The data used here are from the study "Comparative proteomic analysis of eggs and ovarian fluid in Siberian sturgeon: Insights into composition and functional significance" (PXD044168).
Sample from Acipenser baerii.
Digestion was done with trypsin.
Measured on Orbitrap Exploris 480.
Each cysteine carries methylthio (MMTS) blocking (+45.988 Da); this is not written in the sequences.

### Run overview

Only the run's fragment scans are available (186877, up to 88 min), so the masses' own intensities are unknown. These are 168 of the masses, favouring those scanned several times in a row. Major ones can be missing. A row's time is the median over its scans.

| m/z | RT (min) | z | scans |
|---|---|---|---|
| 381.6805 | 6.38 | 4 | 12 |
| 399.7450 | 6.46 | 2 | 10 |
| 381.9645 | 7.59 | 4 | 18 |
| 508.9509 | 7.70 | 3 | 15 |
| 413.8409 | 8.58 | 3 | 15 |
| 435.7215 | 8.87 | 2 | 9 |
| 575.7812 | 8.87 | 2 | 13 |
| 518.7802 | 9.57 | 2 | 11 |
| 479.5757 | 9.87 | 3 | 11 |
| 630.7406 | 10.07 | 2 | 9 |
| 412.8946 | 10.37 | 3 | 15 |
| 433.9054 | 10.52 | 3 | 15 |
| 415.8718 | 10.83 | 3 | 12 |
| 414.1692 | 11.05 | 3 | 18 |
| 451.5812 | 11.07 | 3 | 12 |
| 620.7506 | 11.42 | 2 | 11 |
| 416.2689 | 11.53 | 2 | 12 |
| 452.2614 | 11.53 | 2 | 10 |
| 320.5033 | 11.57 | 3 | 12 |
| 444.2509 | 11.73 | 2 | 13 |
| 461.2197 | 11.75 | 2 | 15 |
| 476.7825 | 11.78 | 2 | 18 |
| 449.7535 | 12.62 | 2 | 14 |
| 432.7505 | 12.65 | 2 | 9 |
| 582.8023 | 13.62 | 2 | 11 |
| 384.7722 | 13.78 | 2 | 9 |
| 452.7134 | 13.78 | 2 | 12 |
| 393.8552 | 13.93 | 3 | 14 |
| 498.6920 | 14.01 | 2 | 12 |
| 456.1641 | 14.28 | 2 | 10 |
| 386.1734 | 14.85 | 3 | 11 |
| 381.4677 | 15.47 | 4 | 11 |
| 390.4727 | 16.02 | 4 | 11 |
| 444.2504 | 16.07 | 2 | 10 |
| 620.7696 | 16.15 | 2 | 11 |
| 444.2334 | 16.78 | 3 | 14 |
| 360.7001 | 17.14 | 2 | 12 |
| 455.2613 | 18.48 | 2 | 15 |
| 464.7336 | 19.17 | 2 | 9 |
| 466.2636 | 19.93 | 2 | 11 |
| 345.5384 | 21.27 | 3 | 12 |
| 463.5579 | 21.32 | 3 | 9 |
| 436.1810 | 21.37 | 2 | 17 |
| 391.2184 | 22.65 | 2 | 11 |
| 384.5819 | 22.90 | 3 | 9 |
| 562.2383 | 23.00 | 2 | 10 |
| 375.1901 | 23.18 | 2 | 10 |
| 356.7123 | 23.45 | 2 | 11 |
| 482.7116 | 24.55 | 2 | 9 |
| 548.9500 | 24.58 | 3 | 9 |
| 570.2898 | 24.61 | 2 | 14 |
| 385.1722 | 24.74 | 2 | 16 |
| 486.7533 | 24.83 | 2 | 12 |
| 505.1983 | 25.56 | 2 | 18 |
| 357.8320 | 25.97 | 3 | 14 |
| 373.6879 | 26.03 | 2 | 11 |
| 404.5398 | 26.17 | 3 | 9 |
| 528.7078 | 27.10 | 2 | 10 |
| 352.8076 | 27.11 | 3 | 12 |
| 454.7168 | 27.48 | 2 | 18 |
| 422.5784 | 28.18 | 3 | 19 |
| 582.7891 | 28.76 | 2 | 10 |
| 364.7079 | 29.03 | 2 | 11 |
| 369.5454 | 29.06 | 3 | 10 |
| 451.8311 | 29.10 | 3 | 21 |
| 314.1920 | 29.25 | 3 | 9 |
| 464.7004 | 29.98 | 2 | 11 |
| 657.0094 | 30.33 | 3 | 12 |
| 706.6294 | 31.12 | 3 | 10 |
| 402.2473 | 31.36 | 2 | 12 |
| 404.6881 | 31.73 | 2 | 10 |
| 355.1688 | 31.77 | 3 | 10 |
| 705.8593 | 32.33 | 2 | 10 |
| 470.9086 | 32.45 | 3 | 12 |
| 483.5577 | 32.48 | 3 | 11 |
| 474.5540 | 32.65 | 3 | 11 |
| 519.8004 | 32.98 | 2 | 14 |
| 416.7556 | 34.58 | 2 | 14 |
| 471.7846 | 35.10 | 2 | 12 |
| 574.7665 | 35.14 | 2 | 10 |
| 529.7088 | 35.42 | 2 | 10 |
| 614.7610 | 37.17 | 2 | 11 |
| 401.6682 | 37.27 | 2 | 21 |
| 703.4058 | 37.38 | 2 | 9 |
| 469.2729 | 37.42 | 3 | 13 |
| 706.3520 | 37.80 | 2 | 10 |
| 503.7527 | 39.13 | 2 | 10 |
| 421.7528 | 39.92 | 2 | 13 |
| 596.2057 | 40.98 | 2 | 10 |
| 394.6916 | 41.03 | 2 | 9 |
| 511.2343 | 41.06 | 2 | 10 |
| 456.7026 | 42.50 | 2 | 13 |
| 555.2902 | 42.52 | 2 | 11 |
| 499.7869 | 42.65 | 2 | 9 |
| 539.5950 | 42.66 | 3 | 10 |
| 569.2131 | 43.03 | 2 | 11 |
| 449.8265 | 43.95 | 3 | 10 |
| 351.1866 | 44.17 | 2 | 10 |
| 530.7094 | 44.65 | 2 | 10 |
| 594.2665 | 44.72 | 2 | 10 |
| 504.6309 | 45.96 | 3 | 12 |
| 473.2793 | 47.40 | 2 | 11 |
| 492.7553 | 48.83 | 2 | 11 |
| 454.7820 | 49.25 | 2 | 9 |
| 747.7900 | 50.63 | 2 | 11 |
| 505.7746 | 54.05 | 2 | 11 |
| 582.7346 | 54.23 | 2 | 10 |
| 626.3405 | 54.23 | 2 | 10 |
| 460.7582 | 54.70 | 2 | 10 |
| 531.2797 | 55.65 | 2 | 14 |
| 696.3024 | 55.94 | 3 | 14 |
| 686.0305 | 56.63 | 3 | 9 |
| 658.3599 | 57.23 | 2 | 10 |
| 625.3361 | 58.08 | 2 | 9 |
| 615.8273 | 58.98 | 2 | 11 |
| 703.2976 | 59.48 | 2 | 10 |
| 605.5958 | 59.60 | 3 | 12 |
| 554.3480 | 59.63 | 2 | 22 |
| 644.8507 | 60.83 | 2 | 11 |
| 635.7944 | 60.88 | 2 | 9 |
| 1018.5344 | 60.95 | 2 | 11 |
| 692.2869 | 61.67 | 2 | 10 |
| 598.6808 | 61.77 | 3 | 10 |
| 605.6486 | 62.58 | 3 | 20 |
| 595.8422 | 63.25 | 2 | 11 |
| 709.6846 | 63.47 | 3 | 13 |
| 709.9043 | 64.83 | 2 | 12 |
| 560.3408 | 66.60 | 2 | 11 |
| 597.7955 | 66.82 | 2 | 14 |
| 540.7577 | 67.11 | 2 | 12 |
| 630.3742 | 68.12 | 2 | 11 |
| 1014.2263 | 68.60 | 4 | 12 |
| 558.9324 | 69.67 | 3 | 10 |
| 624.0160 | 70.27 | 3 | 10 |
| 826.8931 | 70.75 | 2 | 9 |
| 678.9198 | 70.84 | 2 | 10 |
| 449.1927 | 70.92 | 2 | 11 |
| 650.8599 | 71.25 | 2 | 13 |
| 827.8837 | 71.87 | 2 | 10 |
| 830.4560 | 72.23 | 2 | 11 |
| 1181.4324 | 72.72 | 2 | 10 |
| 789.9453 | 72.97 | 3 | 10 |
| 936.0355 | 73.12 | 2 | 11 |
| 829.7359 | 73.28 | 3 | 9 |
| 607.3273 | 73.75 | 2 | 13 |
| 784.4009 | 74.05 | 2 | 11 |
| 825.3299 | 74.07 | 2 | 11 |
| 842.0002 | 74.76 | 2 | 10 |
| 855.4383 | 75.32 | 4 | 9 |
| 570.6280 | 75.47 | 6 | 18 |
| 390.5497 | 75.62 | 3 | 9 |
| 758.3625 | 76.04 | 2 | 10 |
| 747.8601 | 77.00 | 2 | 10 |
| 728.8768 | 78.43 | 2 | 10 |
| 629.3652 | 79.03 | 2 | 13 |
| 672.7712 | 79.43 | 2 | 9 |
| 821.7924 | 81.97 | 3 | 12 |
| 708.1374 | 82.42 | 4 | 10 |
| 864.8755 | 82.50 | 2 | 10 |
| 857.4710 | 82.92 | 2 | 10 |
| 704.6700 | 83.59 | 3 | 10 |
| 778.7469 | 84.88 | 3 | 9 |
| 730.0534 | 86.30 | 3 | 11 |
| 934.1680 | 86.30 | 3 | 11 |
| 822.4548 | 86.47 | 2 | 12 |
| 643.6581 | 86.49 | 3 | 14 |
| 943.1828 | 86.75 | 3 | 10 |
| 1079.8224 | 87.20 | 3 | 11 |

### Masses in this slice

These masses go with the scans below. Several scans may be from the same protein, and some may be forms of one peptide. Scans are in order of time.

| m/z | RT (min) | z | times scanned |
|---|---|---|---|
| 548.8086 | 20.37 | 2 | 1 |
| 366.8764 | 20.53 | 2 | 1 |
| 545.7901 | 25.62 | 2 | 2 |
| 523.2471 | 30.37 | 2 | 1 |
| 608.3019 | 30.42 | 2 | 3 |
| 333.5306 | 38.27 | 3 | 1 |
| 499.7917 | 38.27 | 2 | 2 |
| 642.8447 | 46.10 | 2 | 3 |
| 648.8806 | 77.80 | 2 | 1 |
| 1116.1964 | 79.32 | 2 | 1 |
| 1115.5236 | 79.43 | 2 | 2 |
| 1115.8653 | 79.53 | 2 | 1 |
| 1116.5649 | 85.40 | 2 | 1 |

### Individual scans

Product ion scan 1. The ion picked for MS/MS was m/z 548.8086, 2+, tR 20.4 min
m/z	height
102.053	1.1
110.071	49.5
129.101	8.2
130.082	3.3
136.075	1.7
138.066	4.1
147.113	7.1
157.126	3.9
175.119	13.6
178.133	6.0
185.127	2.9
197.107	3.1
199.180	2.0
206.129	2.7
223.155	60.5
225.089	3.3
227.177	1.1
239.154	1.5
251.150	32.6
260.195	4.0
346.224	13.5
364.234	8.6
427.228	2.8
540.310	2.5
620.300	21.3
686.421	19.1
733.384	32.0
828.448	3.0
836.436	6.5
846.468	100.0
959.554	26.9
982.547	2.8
Assignment: HIIIGVSSDR
Reliability: 99%
Other candidates: n/a
Protein: ATP synthase F(1) complex subunit gamma, mitochondrial (EOD39_8504, A0A444U3M8, Acipenser ruthenus)
Fragment assignments:
175.119  y1
620.300  y6
733.384  y7
846.468  y8
959.554  y9
251.150  b2
364.234  b3
346.224  b3-H2O
223.155  a2
199.180  int(II-CO)
227.177  int(II)
110.071  H immonium

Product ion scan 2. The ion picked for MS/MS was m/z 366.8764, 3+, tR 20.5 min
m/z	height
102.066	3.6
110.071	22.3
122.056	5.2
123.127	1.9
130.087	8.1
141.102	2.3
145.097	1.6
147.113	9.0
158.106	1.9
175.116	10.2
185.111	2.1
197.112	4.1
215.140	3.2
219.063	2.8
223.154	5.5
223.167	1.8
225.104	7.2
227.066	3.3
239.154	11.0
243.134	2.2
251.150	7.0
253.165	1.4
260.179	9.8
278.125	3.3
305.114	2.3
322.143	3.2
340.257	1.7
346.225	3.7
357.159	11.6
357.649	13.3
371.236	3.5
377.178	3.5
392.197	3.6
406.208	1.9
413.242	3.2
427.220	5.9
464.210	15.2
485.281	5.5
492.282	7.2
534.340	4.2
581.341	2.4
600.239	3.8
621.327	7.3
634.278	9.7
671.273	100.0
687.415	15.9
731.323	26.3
Assignment: HIIIGVSSDR isolated at M+2
Reliability: 75%
Other candidates: n/a
Protein: ATP synthase F(1) complex subunit gamma, mitochondrial (EOD39_8504, A0A444U3M8, Acipenser ruthenus), if the peptide is right
Fragment assignments:
175.116  y1
377.178  y3
464.210  y4
251.150  b2
534.340  b5
346.225  b3-H2O
223.154  a2
110.071  H immonium

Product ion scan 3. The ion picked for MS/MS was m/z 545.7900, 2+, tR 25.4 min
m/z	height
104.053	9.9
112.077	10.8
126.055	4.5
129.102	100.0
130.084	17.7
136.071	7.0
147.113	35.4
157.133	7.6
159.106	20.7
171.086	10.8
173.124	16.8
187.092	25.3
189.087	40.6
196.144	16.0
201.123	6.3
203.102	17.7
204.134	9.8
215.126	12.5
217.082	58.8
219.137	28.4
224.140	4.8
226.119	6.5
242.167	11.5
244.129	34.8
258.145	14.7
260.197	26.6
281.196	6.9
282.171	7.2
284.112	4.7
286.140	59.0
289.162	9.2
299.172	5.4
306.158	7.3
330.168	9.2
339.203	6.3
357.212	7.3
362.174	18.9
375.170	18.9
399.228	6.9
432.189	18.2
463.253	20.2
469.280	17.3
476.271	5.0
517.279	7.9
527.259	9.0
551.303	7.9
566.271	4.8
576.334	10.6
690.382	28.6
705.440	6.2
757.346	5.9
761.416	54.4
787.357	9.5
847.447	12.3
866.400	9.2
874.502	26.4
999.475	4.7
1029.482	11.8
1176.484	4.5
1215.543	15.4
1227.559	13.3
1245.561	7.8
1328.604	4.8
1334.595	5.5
Assignment: SEIANLTSAGK
Reliability: 99%
Other candidates: n/a
Protein: ATP synthase F(1) complex subunit gamma, mitochondrial (EOD39_8504, A0A444U3M8, Acipenser ruthenus)
Fragment assignments:
147.113  y1
204.134  y2
463.253  y5
576.334  y6
690.382  y7
761.416  y8
874.502  y9
217.082  b2
330.168  b3
129.102  y1-H2O
130.084  y1-NH3
258.145  y3-NH3
189.087  a2
299.172  int(IAN)

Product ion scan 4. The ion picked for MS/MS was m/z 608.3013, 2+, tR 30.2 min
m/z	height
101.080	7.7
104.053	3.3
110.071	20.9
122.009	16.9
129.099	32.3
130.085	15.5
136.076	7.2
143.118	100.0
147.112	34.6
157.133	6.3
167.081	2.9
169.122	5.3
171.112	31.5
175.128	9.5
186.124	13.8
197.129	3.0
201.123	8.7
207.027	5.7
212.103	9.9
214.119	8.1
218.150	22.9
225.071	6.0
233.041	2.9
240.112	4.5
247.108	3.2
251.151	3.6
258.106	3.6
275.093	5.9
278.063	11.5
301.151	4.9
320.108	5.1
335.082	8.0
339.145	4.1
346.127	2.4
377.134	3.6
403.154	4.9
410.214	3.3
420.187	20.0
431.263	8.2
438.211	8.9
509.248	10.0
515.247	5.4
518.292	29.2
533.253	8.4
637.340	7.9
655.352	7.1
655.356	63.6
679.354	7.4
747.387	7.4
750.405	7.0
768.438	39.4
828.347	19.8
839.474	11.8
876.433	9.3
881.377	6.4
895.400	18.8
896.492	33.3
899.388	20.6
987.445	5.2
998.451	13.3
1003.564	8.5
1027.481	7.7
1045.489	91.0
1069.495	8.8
Assignment: GLCGAIHSNVAK
Reliability: 99%
Other candidates: n/a
Protein: ATP synthase F(1) complex subunit gamma, mitochondrial (EOD39_8504, A0A444U3M8, Acipenser ruthenus)
Fragment assignments:
147.112  y1
218.150  y2
431.263  y4
518.292  y5
655.352  y6
768.438  y7
839.474  y8
896.492  y9
1045.489  y10
171.112  b2
320.108  b3
377.134  b4
899.388  b9
998.451  b10
1069.495  b11
130.085  y1-NH3
201.123  y2-NH3
637.340  y6-H2O
1027.481  y10-H2O
881.377  b9-H2O
143.118  a2
186.124  int(NV-CO)
207.027  int(CG)
214.119  int(NV)
251.151  int(IH)
278.063  int(CGA)
301.151  int(SNV)
438.211  int(HSNV)
110.071  H immonium

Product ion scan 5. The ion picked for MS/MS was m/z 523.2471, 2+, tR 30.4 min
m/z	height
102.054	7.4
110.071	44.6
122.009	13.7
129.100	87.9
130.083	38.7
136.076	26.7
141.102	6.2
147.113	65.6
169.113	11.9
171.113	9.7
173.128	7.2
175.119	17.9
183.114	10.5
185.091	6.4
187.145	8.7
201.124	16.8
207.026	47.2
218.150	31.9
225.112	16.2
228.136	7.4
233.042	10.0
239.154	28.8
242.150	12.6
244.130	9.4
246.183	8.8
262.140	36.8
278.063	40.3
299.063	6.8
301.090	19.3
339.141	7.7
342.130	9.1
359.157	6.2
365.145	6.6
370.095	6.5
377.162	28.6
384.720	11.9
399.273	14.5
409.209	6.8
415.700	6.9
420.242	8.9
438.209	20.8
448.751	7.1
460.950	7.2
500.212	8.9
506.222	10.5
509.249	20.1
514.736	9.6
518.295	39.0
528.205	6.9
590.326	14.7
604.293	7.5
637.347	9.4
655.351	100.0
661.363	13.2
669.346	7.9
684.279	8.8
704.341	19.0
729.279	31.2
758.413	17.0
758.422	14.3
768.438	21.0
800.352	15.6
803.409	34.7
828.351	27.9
Against scan 4, this peptide measures about 170.11 Da lighter. The peaks in common include scan 4's y1, y2, y5, y6 and y7. Shifted by that mass: that scan's b4 to 207.026 (b2 here), b9 to 729.279 (b7 here), b10 to 828.351 (b8 here).
Assignment: CGAIHSNVAK
Reliability: 99%
Other candidates: n/a
Protein: ATP synthase F(1) complex subunit gamma, mitochondrial (EOD39_8504, A0A444U3M8, Acipenser ruthenus)
Fragment assignments:
147.113  y1
218.150  y2
518.295  y5
655.351  y6
768.438  y7
384.720  y7²⁺
420.242  y8²⁺
448.751  y9²⁺
207.026  b2
278.063  b3
528.205  b5
729.279  b7
365.145  b7²⁺
828.351  b8
201.124  y2-NH3
637.347  y6-H2O
122.009  a1
500.212  a5
800.352  a8
514.736  precursor-NH3²⁺
171.113  int(VA)
242.150  int(GAI)
339.141  int(HSN)
438.209  int(HSNV)
110.071  H immonium

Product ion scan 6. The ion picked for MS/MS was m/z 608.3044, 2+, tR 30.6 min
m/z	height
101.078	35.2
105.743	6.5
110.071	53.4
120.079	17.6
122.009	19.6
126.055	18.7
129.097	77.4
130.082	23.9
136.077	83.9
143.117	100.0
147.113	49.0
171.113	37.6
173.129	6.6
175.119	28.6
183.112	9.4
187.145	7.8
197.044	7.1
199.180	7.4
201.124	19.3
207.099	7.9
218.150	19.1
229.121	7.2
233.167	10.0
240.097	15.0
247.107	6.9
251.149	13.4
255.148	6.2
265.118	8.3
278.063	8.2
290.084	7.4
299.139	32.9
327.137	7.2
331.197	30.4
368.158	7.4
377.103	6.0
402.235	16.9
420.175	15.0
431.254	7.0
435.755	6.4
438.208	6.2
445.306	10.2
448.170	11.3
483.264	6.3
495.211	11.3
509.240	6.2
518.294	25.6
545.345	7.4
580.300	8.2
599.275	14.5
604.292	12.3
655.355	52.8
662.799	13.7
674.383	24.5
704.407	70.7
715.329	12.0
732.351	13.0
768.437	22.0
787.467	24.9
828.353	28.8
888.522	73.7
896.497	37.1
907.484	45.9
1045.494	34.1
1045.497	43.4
Same precursor as scan 4 and at about the same time. Recurring here: scan 4's b2, y1, y2, y5, y6, y7, y9 and y10.
Assignment: GLCGAIHSNVAK
Reliability: 99%
Other candidates: n/a
Protein: ATP synthase F(1) complex subunit gamma, mitochondrial (EOD39_8504, A0A444U3M8, Acipenser ruthenus)
Fragment assignments:
147.113  y1
218.150  y2
518.294  y5
655.355  y6
768.437  y7
896.497  y9
1045.494  y10
171.113  b2
448.170  b5
201.124  y2-NH3
143.117  a2
420.175  a5
278.063  int(CGA)
438.208  int(HSNV)
110.071  H immonium

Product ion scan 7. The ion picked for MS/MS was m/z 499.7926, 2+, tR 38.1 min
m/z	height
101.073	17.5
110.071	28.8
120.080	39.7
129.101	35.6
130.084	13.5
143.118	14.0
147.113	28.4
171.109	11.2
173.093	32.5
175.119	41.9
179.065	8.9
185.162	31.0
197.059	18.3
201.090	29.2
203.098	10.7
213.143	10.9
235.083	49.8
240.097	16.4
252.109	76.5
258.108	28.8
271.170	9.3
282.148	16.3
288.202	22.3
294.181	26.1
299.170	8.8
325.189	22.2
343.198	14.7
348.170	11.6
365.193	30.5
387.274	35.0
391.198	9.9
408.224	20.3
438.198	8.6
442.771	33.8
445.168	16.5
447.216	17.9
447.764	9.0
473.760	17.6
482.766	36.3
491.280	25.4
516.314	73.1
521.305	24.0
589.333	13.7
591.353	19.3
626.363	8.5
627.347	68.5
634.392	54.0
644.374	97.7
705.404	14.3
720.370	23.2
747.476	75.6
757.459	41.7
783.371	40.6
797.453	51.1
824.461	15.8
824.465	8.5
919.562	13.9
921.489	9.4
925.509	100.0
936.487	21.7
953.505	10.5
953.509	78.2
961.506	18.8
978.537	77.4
Assignment: NHLLLNFK
Reliability: 99%
Other candidates: n/a
Protein: ATP synthase F(1) complex subunit gamma, mitochondrial (EOD39_8504, A0A444U3M8, Acipenser ruthenus)
Fragment assignments:
147.113  y1
294.181  y2
408.224  y3
521.305  y4
634.392  y5
747.476  y6
442.771  y7²⁺
252.109  b2
365.193  b3
705.404  b6
129.101  y1-H2O
391.198  y3-NH3
235.083  b2-NH3
348.170  b3-NH3
491.280  precursor-NH3²⁺
110.071  H immonium
120.080  F immonium

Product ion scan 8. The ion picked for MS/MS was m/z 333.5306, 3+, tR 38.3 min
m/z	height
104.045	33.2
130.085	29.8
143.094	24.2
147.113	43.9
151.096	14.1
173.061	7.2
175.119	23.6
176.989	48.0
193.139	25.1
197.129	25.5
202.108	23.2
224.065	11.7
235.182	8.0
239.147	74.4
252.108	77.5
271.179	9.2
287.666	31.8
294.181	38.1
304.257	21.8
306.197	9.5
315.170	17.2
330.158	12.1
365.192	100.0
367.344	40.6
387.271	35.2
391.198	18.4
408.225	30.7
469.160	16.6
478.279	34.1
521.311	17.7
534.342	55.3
Same neutral mass as scan 7, in a different charge state and at about the same time. Recurring here: scan 7's b2, b3, y1, y2, y3 and y4.
Assignment: NHLLLNFK
Reliability: 99%
Other candidates: n/a
Protein: ATP synthase F(1) complex subunit gamma, mitochondrial (EOD39_8504, A0A444U3M8, Acipenser ruthenus)
Fragment assignments:
147.113  y1
294.181  y2
408.225  y3
521.311  y4
252.108  b2
365.192  b3
478.279  b4
130.085  y1-NH3
391.198  y3-NH3
287.666  b5-NH3²⁺

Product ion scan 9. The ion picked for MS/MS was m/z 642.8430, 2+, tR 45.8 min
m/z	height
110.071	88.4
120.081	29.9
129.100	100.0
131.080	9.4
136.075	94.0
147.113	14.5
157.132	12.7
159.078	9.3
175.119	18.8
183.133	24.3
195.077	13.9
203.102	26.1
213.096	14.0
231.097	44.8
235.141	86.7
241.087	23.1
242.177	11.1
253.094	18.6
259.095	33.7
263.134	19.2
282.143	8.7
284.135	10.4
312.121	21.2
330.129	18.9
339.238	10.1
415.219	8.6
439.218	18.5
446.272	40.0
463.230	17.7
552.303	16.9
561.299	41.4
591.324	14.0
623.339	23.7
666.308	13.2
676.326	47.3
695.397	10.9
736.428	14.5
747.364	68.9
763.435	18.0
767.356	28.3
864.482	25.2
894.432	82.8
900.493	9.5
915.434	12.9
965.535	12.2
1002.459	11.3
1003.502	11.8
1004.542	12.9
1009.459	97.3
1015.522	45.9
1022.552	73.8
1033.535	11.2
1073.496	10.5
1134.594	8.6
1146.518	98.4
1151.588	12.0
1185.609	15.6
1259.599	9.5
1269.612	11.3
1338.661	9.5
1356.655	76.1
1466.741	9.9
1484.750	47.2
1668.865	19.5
Assignment: VYGTGALALYEK
Reliability: 99%
Other candidates: n/a
Protein: ATP synthase F(1) complex subunit gamma, mitochondrial (EOD39_8504, A0A444U3M8, Acipenser ruthenus)
Fragment assignments:
147.113  y1
439.218  y3
552.303  y4
623.339  y5
736.428  y6
864.482  y8
965.535  y9
1022.552  y10
1185.609  y11
1004.542  y10-H2O
235.141  a2
136.075  Y immonium
Probably co-isolated: EEALKPLHDFANDAISR, 3+, precursor 642.66. Ions: y1 175.119, b2 259.095, b3 330.129, y4 446.272, y5 561.299, b9 1033.535

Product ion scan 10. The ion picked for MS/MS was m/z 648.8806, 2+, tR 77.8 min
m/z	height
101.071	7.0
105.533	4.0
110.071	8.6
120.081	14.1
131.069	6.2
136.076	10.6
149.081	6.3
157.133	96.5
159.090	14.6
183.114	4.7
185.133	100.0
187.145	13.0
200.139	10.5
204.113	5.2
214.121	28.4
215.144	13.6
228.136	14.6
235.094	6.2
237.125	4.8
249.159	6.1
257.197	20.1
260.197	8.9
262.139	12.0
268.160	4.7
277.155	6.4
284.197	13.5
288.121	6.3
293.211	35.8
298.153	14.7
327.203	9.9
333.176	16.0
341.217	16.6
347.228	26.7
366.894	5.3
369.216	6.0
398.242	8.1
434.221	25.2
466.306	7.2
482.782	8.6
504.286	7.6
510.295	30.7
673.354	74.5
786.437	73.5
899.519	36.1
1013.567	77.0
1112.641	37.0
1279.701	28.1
Assignment: ALVNIIYYSLK
Reliability: 99%
Other candidates: n/a
Protein: ATP synthase F(1) complex subunit gamma, mitochondrial (EOD39_8504, A0A444U3M8, Acipenser ruthenus)
Fragment assignments:
260.197  y2
347.228  y3
510.295  y4
673.354  y5
786.437  y6
899.519  y7
1013.567  y8
1112.641  y9
284.197  b3
398.242  b4
157.133  a2
200.139  int(NI-CO)
214.121  int(VN)
228.136  int(NI)
249.159  int(IY-CO)
277.155  int(IY)
327.203  int(LVN)
341.217  int(NII)
504.286  int(NIIY)
136.076  Y immonium

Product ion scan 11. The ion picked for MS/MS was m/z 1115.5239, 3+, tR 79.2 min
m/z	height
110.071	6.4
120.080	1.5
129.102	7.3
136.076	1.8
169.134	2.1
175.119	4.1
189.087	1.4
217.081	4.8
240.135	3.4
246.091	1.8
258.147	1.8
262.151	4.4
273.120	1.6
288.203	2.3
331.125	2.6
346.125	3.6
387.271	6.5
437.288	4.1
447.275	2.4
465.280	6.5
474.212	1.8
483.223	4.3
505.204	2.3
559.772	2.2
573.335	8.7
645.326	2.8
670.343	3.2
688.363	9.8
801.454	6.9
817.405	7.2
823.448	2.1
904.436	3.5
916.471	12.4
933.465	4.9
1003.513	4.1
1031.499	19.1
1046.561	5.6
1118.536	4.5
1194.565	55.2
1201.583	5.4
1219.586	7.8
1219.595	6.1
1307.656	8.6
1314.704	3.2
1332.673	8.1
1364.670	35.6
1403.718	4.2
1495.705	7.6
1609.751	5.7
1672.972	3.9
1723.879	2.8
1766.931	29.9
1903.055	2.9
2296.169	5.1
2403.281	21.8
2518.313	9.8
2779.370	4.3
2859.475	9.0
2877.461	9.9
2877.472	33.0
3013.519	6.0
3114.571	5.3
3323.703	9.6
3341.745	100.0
Assignment: TDEKPVFSVDTVANSENM(ox)GIYDDIDADVLR
Reliability: 99%
Other candidates: n/a
Protein: a variant or close relative of ATP synthase F(1) complex subunit gamma, mitochondrial (EOD39_8504, A0A444U3M8, Acipenser ruthenus)
Fragment assignments:
175.119  y1
288.203  y2
387.271  y3
573.335  y5
688.363  y6
801.454  y7
916.471  y8
1031.499  y9
1194.565  y10
1307.656  y11
1364.670  y12
217.081  b2
346.125  b3
670.343  b6
817.405  b7
904.436  b8
1003.513  b9
1118.536  b10
559.772  b10²⁺
1219.586  b11
645.326  y11-H2O²⁺
1201.583  b11-H2O
189.087  a2
273.120  int(ANS)
331.125  int(NSE)
120.080  F immonium
136.076  Y immonium

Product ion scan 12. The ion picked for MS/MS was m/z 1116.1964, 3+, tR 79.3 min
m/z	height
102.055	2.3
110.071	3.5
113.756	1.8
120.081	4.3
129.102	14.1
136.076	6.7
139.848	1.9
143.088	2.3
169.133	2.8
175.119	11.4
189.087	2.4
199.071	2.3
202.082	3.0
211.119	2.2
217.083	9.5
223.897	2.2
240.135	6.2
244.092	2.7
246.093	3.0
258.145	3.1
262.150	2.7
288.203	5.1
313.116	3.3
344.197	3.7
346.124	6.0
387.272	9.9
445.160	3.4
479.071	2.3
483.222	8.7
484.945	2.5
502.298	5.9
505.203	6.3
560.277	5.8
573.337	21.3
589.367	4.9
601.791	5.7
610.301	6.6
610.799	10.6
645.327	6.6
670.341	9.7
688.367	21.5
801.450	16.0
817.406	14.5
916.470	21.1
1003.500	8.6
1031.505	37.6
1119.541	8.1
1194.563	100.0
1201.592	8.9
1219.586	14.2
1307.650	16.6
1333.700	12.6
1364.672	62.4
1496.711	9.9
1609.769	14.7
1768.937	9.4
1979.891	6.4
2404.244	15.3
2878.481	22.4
Assignment: TDEKPVFSVDTVANSENM(ox)GIYDDIDADVLR isolated at M+2
Reliability: 85%
Other candidates: n/a
Protein: a variant or close relative of ATP synthase F(1) complex subunit gamma, mitochondrial (EOD39_8504, A0A444U3M8, Acipenser ruthenus)
Fragment assignments:
175.119  y1
288.203  y2
387.272  y3
502.298  y4
573.337  y5
688.367  y6
801.450  y7
916.470  y8
1031.505  y9
1194.563  y10
1307.650  y11
1364.672  y12
217.083  b2
346.124  b3
670.341  b6
817.406  b7
1003.500  b9
1219.586  b11
610.301  b11²⁺
645.327  y11-H2O²⁺
199.071  b2-H2O
601.791  b11-NH3²⁺
189.087  a2
202.082  int(NS)
240.135  int(EK-H2O)
244.092  int(EN)
258.145  int(EK)
344.197  int(PVF)
102.055  E immonium
120.081  F immonium
136.076  Y immonium
610.799  b11²⁺+i

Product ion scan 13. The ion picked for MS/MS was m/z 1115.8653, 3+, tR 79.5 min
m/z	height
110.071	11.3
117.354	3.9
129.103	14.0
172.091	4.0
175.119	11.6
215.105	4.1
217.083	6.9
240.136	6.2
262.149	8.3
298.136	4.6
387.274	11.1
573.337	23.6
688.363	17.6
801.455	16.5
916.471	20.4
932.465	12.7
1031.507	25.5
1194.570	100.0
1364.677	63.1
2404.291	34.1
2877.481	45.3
Assignment: TDEKPVFSVDTIANSENMGIYDDIDADVLR isolated at M+3
Reliability: 85%
Other candidates: n/a
Protein: ATP synthase F(1) complex subunit gamma, mitochondrial (EOD39_8504, A0A444U3M8, Acipenser ruthenus)
Fragment assignments:
175.119  y1
387.274  y3
573.337  y5
688.363  y6
801.455  y7
916.471  y8
1031.507  y9
1194.570  y10
1364.677  y12
217.083  b2
215.105  int(VD)

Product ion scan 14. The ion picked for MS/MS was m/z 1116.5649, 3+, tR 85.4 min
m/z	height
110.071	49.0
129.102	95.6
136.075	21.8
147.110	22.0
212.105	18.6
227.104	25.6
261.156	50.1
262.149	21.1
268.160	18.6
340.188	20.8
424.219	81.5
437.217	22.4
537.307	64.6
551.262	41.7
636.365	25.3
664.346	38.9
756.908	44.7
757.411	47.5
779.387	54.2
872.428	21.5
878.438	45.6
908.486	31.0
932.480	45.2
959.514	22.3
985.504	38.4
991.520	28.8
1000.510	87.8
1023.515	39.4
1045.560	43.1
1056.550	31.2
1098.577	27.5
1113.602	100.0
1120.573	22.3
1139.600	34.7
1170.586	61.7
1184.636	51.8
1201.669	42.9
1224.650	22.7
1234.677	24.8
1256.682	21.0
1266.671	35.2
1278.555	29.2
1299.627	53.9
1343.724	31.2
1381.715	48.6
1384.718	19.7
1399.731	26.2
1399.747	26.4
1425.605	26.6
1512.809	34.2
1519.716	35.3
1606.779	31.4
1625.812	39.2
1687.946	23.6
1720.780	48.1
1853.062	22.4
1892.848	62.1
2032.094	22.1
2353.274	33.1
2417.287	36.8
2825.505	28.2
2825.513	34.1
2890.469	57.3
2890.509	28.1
Assignment: KPPTFGDASVIATNLINSGYEFDQGSVIYNK isolated at M+2
Reliability: 99%
Other candidates: n/a
Protein: ATP synthase F(1) complex subunit gamma, mitochondrial (EOD39_8504, A0A444U3M8, Acipenser ruthenus)
Fragment assignments:
147.110  y1
261.156  y2
424.219  y3
537.307  y4
636.365  y5
908.486  y8
1023.515  y9
1170.586  y10
1299.627  y11
1519.716  y13
1720.780  y15
1000.510  b10
1113.602  b11
1184.636  b12
1399.731  b14
1512.809  b15
756.908  b15²⁺
129.102  y1-H2O
1381.715  b14-H2O
136.075  Y immonium
757.411  b15²⁺+i

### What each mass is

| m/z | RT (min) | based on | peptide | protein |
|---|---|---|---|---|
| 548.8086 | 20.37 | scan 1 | HIIIGVSSDR | ATP synthase F(1) complex subunit gamma, mitochondrial (A0A444U3M8) |
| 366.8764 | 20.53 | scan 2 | HIIIGVSSDR isolated at M+2 (uncertain) | ATP synthase F(1) complex subunit gamma, mitochondrial (A0A444U3M8), if the peptide is right |
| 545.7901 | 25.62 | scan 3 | SEIANLTSAGK | ATP synthase F(1) complex subunit gamma, mitochondrial (A0A444U3M8) |
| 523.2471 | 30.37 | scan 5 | CGAIHSNVAK | ATP synthase F(1) complex subunit gamma, mitochondrial (A0A444U3M8) |
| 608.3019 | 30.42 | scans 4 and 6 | GLCGAIHSNVAK | ATP synthase F(1) complex subunit gamma, mitochondrial (A0A444U3M8) |
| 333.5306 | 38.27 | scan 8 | NHLLLNFK | ATP synthase F(1) complex subunit gamma, mitochondrial (A0A444U3M8) |
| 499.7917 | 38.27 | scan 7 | NHLLLNFK | ATP synthase F(1) complex subunit gamma, mitochondrial (A0A444U3M8) |
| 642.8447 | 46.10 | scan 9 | VYGTGALALYEK | ATP synthase F(1) complex subunit gamma, mitochondrial (A0A444U3M8) |
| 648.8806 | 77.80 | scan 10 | ALVNIIYYSLK | ATP synthase F(1) complex subunit gamma, mitochondrial (A0A444U3M8) |
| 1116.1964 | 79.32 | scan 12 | TDEKPVFSVDTVANSENM(ox)GIYDDIDADVLR isolated at M+2 | a variant or close relative of ATP synthase F(1) complex subunit gamma, mitochondrial (A0A444U3M8) |
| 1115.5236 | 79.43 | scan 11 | TDEKPVFSVDTVANSENM(ox)GIYDDIDADVLR | a variant or close relative of ATP synthase F(1) complex subunit gamma, mitochondrial (A0A444U3M8) |
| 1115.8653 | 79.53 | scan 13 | TDEKPVFSVDTIANSENMGIYDDIDADVLR isolated at M+3 | ATP synthase F(1) complex subunit gamma, mitochondrial (A0A444U3M8) |
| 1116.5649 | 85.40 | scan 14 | KPPTFGDASVIATNLINSGYEFDQGSVIYNK isolated at M+2 | ATP synthase F(1) complex subunit gamma, mitochondrial (A0A444U3M8) |

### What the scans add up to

- Scans 1, 3, 4, 5, 6, 7, 8, 9, 10, 11, 12, 13 and 14: 10 peptides of ATP synthase F(1) complex subunit gamma, mitochondrial (EOD39_8504, A0A444U3M8, Acipenser ruthenus) or of its close relatives. Scan 2 may belong here too.